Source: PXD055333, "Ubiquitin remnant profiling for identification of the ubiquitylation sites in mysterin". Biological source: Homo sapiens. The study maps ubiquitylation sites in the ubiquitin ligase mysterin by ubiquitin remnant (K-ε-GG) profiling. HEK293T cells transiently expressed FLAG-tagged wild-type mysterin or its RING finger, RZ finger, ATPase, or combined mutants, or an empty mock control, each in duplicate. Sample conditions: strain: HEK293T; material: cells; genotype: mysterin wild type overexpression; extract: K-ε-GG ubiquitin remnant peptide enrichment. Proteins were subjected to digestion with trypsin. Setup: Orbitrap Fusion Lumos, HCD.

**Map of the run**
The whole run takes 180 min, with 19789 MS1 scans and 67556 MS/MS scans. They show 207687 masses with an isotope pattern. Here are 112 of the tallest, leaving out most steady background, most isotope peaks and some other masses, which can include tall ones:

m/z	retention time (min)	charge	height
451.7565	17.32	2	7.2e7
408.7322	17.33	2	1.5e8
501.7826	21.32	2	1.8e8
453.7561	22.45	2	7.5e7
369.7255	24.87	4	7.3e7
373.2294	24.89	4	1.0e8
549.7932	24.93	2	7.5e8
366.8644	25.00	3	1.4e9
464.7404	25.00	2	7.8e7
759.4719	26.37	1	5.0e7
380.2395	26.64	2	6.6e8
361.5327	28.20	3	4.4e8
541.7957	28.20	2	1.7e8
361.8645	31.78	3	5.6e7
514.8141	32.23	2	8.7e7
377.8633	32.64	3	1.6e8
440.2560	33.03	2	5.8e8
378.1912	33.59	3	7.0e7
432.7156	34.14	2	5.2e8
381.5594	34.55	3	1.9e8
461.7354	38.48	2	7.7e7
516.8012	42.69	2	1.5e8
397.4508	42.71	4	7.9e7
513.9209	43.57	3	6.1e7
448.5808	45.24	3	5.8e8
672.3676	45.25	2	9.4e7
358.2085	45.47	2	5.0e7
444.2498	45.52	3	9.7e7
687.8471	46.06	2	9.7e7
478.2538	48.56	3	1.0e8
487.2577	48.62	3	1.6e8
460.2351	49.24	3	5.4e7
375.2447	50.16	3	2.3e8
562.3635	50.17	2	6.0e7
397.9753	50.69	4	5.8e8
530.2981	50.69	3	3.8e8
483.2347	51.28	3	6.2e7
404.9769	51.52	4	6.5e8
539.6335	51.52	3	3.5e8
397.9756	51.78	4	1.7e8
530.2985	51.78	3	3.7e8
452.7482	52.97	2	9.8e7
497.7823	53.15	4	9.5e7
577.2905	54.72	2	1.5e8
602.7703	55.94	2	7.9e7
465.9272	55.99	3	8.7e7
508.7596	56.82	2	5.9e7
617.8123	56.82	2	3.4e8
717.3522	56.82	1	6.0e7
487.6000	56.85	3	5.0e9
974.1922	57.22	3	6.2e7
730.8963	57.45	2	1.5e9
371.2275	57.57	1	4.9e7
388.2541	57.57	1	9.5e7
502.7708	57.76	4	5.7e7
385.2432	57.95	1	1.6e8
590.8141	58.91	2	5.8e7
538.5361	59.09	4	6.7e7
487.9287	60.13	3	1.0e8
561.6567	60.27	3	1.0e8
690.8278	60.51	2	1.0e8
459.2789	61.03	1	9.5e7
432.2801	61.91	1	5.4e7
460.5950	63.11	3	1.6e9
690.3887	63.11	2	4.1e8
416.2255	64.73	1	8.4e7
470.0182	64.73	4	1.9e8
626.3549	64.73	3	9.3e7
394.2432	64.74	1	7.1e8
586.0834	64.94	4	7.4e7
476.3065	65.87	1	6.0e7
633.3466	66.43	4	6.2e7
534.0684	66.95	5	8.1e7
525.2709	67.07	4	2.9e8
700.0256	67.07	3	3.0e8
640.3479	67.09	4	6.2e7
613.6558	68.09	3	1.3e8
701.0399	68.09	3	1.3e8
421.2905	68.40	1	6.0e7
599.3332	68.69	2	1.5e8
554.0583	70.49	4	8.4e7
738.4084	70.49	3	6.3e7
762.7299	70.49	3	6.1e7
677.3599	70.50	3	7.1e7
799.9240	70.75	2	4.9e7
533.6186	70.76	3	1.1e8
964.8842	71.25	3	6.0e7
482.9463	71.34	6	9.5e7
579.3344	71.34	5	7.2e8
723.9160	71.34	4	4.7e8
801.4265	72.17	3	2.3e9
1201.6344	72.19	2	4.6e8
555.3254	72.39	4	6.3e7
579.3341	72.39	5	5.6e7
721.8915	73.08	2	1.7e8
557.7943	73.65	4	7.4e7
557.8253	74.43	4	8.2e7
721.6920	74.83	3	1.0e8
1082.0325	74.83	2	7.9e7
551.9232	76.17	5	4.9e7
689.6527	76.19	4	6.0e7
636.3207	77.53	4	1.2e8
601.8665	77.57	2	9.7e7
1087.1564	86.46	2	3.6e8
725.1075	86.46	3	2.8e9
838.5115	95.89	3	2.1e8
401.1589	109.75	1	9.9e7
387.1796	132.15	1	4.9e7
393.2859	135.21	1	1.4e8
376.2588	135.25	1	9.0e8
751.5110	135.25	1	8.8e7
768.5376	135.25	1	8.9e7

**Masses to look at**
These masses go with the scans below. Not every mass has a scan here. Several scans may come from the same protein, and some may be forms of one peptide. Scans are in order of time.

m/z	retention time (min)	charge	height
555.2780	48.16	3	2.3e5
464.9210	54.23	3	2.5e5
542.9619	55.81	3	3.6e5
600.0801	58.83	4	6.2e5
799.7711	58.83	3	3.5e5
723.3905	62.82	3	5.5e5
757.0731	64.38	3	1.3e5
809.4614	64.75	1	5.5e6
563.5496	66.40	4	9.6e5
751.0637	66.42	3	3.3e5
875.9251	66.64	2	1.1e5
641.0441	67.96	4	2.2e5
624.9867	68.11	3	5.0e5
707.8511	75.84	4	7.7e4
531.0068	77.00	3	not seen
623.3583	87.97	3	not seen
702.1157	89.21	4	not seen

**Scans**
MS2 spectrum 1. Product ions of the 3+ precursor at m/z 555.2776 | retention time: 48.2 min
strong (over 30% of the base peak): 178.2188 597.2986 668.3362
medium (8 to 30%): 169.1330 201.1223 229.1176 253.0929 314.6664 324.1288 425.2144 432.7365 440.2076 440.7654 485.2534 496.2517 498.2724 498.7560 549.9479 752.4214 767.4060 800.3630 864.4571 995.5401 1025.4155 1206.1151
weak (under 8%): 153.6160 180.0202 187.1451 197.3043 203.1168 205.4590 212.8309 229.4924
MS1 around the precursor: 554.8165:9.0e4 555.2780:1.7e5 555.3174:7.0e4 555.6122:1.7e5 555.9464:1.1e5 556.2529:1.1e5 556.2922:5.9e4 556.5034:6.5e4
ID: DHAK[+114.0429]FSPVATASYR, 99%
From: DNA-directed RNA polymerases I and III subunit RPAC1 (POLR1C, O15160)
Assignments: 425.21 -> y3 | 496.25 -> y4 | 597.30 -> y5 | 668.34 -> y6 | 767.41 -> y7 | 864.46 -> y8 | 432.74 -> y8++ | 253.09 -> b2 | 324.13 -> b3 | 800.36 -> b6 | 440.21 -> b7-H2O++

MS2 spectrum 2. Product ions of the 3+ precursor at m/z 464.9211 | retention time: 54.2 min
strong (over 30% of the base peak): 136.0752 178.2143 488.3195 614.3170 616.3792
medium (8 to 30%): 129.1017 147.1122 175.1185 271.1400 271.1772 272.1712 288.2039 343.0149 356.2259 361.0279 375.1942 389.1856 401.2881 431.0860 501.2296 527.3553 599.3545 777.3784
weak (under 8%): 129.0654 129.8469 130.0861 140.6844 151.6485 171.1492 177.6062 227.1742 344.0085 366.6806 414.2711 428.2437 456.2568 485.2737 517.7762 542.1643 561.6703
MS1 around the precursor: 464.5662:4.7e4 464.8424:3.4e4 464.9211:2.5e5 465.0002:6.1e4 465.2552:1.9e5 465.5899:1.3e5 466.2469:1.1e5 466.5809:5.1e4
ID: LK[+114.0429]EEYQSLIR, 99%
From: Ubiquitin-fold modifier-conjugating enzyme 1 (UFC1, Q9Y3C8)
Assignments: 175.12 -> y1 | 288.20 -> y2 | 401.29 -> y3 | 488.32 -> y4 | 616.38 -> y5 | 356.23 -> b2 | 485.27 -> b3 | 614.32 -> b4 | 777.38 -> b5 | 271.18 -> y2-NH3 | 599.35 -> y5-NH3 | 227.17 -> int(LI) | 501.23 -> int(K[+114.0429]EE) | 136.08 -> Y immonium

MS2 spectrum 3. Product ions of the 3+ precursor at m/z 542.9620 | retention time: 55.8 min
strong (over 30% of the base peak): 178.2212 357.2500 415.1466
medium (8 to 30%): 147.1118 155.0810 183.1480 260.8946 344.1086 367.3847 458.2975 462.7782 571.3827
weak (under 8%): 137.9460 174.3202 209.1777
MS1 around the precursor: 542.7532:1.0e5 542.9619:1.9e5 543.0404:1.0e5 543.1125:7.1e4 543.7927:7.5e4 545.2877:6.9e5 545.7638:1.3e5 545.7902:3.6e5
ID: QAEELNEK[+114.0429]LTPLK, 90%
From: ATP-dependent DNA helicase Q1 (RECQL, P46063)
Assignments: 147.11 -> y1 | 357.25 -> y3 | 458.30 -> y4 | 571.38 -> y5 | 462.78 -> y7-H2O++

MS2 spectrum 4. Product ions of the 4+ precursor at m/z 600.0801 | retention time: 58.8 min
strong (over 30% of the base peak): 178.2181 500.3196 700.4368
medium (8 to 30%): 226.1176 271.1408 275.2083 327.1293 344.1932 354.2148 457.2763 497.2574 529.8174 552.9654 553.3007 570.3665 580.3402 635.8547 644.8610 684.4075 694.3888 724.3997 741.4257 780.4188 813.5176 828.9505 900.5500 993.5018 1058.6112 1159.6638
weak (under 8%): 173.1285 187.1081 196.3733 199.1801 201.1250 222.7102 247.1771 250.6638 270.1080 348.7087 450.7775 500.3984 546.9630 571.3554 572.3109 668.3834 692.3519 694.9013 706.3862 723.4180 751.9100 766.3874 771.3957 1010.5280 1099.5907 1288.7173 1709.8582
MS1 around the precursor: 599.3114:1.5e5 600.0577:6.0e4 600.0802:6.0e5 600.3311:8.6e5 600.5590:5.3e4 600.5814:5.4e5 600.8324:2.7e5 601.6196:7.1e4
ID: TK[+114.0429]LLNGPGDVETGTSITVPQKK, 99%
From: Putative divalent cation/proton antiporter TMEM165 (TMEM165, Q9HC07)
Assignments: 275.21 -> y2 | 500.32 -> y4 | 250.66 -> y4++ | 700.44 -> y6 | 813.52 -> y7 | 900.55 -> y8 | 450.78 -> y8++ | 1058.61 -> y10 | 529.82 -> y10++ | 1159.66 -> y11 | 580.34 -> y11++ | 1288.72 -> y12 | 644.86 -> y12++ | 694.39 -> y13++ | 751.91 -> y14++ | 780.42 -> y15++ | 828.95 -> y16++ | 552.97 -> y16+++ | 344.19 -> b2 | 457.28 -> b3 | 570.37 -> b4 | 684.41 -> b5 | 741.43 -> b6 | 1010.53 -> b9 | 635.85 -> y12-H2O++ | 723.42 -> b6-H2O | 724.40 -> b6-NH3 | 993.50 -> b9-NH3 | 497.26 -> b9-NH3++ | 173.13 -> int(SI-CO) | 201.13 -> int(SI) | 226.12 -> int(PQ) | 270.11 -> int(PGD) | 327.13 -> int(GPGD) | 354.21 -> int(PQK) | 553.30 -> y16+++ 13C

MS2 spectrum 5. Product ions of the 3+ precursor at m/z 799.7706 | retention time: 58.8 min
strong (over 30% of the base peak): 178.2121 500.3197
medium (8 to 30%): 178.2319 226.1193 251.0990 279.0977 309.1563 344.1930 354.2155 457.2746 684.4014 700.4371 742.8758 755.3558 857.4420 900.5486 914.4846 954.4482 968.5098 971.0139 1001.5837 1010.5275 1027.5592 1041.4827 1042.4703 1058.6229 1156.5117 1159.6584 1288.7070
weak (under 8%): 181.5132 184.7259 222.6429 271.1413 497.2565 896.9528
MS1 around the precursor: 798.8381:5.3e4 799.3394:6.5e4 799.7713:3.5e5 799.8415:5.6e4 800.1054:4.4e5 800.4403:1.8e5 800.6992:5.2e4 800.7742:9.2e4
Same neutral mass as scan 4, at another charge and at about the same time. Recurring here: scan 4's b5, b9, y4, y6, y8, y10, y11 and y12.
ID: TK[+114.0429]LLNGPGDVETGTSITVPQKK, 99%
From: Putative divalent cation/proton antiporter TMEM165 (TMEM165, Q9HC07)
Assignments: 500.32 -> y4 | 700.44 -> y6 | 900.55 -> y8 | 1001.58 -> y9 | 1058.62 -> y10 | 1159.66 -> y11 | 1288.71 -> y12 | 857.44 -> y17++ | 914.48 -> y18++ | 971.01 -> y19++ | 1027.56 -> y20++ | 344.19 -> b2 | 457.27 -> b3 | 684.40 -> b5 | 1010.53 -> b9 | 497.26 -> b9-NH3++ | 226.12 -> int(PQ) | 354.22 -> int(PQK)

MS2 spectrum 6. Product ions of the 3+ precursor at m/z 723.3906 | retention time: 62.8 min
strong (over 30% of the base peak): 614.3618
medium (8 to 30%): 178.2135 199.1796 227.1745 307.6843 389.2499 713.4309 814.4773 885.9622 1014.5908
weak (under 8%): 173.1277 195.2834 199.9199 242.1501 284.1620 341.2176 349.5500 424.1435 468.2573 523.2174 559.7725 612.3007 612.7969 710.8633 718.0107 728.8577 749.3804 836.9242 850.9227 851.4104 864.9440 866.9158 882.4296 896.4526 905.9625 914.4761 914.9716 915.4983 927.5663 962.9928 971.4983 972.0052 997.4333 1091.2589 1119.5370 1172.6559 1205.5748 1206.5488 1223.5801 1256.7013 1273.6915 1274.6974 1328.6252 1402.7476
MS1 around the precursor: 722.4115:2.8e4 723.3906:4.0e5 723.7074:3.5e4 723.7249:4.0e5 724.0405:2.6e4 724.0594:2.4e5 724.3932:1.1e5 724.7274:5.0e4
ID: LLNGPGDVETGTSITVPQK[+114.0429]K, 98%
From: Putative divalent cation/proton antiporter TMEM165 (TMEM165, Q9HC07)
Assignments: 389.25 -> y2 | 614.36 -> y4 | 307.68 -> y4++ | 713.43 -> y5 | 814.48 -> y6 | 927.57 -> y7 | 1014.59 -> y8 | 1172.66 -> y10 | 1402.75 -> y12 | 885.96 -> y16++ | 914.48 -> y17++ | 971.50 -> y18++ | 227.17 -> b2 | 341.22 -> b3 | 905.96 -> y17-NH3++ | 962.99 -> y18-NH3++ | 749.38 -> b8-NH3 | 1223.58 -> b13-H2O | 199.18 -> a2 | 468.26 -> int(PQK[+114.0429]) | 914.97 -> y17++ 13C | 972.01 -> y18++ 13C

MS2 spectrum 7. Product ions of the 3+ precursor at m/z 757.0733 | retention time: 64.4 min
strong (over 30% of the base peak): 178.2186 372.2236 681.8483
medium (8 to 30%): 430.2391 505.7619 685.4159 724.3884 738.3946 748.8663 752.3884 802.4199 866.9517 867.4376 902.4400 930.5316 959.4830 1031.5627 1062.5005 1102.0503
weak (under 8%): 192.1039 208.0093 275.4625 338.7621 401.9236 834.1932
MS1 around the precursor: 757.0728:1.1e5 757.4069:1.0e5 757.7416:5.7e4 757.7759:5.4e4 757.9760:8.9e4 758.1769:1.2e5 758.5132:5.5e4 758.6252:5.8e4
Compared with scan 4, the neutral mass is about 128.09 Da lighter. Moved by the same mass: that scan's y4 to 372.22 (y3 here), y7 to 685.42 (y6 here), y11 to 1031.56 (y10 here).
ID: TK[+114.0429]LLNGPGDVETGTSITVPQK, 90%
From: Putative divalent cation/proton antiporter TMEM165 (TMEM165, Q9HC07)
Assignments: 372.22 -> y3 | 685.42 -> y6 | 1031.56 -> y10 | 505.76 -> b9++ | 724.39 -> b6-NH3

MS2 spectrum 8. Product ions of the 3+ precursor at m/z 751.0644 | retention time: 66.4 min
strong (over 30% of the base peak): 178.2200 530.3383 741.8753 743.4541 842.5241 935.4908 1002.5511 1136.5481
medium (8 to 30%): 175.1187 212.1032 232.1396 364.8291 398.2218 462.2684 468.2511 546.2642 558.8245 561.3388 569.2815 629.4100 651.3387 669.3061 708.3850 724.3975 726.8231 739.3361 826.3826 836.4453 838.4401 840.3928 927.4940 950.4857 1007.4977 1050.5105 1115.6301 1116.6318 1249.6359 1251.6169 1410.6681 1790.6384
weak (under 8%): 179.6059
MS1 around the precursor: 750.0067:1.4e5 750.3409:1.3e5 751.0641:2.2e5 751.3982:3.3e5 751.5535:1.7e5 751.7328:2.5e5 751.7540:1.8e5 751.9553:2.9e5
ID: IFHPNVGANGEIC[+57.0215]VNVLK[+114.0429]R, 99%
From: Ubiquitin-conjugating enzyme E2 S (UBE2S, Q16763)
Assignments: 175.12 -> y1 | 530.34 -> y3 | 629.41 -> y4 | 743.45 -> y5 | 842.52 -> y6 | 1002.55 -> y7 | 1115.63 -> y8 | 927.49 -> y16++ | 398.22 -> b3 | 708.39 -> b6 | 836.45 -> b8 | 950.49 -> b9 | 1007.50 -> b10 | 1136.55 -> b11 | 1249.64 -> b12 | 212.10 -> int(PN) | 1116.63 -> y8 13C
Probably co-isolated: HGGYKPSDEHKTDLNPDNLQGGDDLDPNYVLSSR, charge 5, m/z 751.55; its peaks: 462.27 -> y4 | 561.34 -> y5 | 724.40 -> y6 | 838.44 -> y7 | 935.49 -> y8

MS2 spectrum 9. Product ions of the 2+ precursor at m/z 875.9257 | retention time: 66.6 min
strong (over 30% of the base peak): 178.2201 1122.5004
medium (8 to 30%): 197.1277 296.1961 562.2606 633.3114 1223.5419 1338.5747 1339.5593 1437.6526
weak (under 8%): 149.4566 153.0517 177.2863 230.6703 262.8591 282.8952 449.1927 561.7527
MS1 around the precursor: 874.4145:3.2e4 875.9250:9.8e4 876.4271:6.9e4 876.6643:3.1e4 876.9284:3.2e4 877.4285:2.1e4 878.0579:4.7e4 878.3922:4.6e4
ID: LTVVDTPGYGDAINC[+57.0215]R, 90%
From: Septin-2 (SEPTIN2, Q15019)
Assignments: 449.19 -> y3 | 633.31 -> y5 | 1122.50 -> y10 | 561.75 -> y10++ | 1223.54 -> y11 | 1338.57 -> y12 | 1437.65 -> y13 | 197.13 -> b2-H2O | 296.20 -> b3-H2O

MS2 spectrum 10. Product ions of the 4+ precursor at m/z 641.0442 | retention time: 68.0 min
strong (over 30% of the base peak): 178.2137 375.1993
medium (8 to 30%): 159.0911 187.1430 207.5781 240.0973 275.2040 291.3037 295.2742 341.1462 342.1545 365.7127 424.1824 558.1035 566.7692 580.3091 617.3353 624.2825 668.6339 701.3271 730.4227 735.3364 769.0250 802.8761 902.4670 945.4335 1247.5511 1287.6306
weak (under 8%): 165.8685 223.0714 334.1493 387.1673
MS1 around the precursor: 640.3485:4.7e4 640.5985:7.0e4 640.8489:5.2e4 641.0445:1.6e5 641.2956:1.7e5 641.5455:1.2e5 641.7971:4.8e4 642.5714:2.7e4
ID: EQTTVDHFWGLDDDGDLK[+114.0429]GGNK, 90%
From: SUN domain-containing protein 1 (SUN1, O94901)
Assignments: 375.20 -> y4 | 617.34 -> y5 | 730.42 -> y6 | 365.71 -> y6++ | 902.47 -> y8 | 566.77 -> y10++ | 1247.55 -> y11 | 624.28 -> y11++ | 701.33 -> y18+++ | 240.10 -> b2-H2O | 341.15 -> b3-H2O | 159.09 -> W immonium

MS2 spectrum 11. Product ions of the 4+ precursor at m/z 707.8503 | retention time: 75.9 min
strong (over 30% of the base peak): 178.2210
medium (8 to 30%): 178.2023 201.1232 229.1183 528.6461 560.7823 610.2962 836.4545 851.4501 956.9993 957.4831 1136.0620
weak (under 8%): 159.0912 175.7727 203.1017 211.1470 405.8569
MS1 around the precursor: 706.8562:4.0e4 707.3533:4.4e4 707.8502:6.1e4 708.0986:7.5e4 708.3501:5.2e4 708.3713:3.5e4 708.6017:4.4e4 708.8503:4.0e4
ID: DLVTEDGADPNPYVK[+114.0429]TYLLPDNHK, 90%
From: Phosphatidylinositol 4-phosphate 3-kinase C2 domain-containing subunit alpha (PIK3C2A, O00443)
Assignments: 610.30 -> y5 | 836.45 -> y7 | 851.45 -> y13++ | 957.00 -> y15++ | 1136.06 -> y19++ | 229.12 -> b2 | 201.12 -> a2

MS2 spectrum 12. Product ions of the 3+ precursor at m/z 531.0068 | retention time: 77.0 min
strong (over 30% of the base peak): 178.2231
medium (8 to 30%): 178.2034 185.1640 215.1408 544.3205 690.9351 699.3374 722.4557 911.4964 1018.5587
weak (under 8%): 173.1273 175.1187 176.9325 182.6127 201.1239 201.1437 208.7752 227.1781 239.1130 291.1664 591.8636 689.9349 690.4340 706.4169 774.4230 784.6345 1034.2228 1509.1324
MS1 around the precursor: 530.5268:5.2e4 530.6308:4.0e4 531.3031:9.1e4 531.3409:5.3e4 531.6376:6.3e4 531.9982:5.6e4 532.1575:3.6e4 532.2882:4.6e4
ID: VIPVK[+114.0429]LGIIGVVNR, 90%
From: Dynamin-1-like protein (DNM1L, O00429)
Assignments: 175.12 -> y1 | 544.32 -> y5 | 591.86 -> y10++ | 689.93 -> y12++ | 185.16 -> a2 | 690.43 -> y12++ 13C | 690.94 -> y12++ 13C2

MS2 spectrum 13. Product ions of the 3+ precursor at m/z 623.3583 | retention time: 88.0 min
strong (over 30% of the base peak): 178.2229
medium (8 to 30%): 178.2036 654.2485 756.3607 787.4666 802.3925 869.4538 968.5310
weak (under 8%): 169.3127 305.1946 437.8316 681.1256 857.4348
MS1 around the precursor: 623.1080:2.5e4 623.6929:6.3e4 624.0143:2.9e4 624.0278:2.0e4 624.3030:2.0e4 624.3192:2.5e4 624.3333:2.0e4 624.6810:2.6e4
ID: K[+114.0429]QNVDGLVLDTLAVIR, 90%
From: RING finger and SPRY domain-containing protein 1 (RSPRY1, Q96DX4)
Assignments: 787.47 -> y7 | 756.36 -> b6 | 869.45 -> b7 | 968.53 -> b8

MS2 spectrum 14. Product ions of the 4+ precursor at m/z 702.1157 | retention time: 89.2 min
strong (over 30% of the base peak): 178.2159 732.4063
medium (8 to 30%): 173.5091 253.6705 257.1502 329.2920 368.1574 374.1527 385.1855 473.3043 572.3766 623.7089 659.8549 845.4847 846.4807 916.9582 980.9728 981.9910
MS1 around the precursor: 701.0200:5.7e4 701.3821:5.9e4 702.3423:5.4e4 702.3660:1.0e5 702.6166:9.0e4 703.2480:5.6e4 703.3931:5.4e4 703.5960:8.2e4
ID: GYFLTK[+114.0429]IFHPNVGAN[+0.9840]GEIC[+57.0215]VNVLK, 75%; else GYFLTK[+114.0429]IFHPN[+0.9840]VGANGEIC[+57.0215]VNVLK, 15%
From: Ubiquitin-conjugating enzyme E2 S (UBE2S, Q16763)
Assignments for the first candidate: 473.30 -> y4 | 572.38 -> y5 | 732.41 -> y6 | 845.48 -> y7 | 368.16 -> b3 | 980.97 -> b17++ | 846.48 -> y7 13C

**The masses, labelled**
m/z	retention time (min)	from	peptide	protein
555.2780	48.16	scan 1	DHAK[+114.0429]FSPVATASYR	POLR1C
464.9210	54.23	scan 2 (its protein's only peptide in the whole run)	LK[+114.0429]EEYQSLIR	UFC1 (rests on one peptide)
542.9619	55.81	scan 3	QAEELNEK[+114.0429]LTPLK	RECQL
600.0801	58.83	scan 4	TK[+114.0429]LLNGPGDVETGTSITVPQKK	TMEM165
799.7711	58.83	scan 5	TK[+114.0429]LLNGPGDVETGTSITVPQKK	TMEM165
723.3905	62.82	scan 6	LLNGPGDVETGTSITVPQK[+114.0429]K	TMEM165
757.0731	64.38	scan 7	TK[+114.0429]LLNGPGDVETGTSITVPQK	TMEM165
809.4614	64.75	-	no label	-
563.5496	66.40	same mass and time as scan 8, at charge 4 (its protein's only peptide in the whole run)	IFHPNVGANGEIC[+57.0215]VNVLK[+114.0429]R	UBE2S (rests on one peptide)
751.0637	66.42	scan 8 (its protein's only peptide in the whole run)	IFHPNVGANGEIC[+57.0215]VNVLK[+114.0429]R	UBE2S (rests on one peptide)
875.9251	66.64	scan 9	LTVVDTPGYGDAINC[+57.0215]R	SEPTIN2
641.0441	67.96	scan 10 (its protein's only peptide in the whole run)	EQTTVDHFWGLDDDGDLK[+114.0429]GGNK	SUN1 (rests on one peptide)
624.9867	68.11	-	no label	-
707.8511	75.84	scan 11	DLVTEDGADPNPYVK[+114.0429]TYLLPDNHK	PIK3C2A
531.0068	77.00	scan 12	VIPVK[+114.0429]LGIIGVVNR	DNM1L
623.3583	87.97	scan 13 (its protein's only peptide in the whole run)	K[+114.0429]QNVDGLVLDTLAVIR	RSPRY1 (rests on one peptide)
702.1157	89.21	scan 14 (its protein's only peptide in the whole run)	GYFLTK[+114.0429]IFHPNVGAN[+0.9840]GEIC[+57.0215]VNVLK (uncertain)	UBE2S (rests on one peptide)

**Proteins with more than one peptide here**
- Scans 4, 5, 6 and 7: 3 peptides of Putative divalent cation/proton antiporter TMEM165 (TMEM165, Q9HC07). These scans cover residues 207-228 of its 324 residues.
- Scans 8 and 14: 2 peptides of Ubiquitin-conjugating enzyme E2 S (UBE2S, Q16763). These scans cover residues 77-101 of its 222 residues.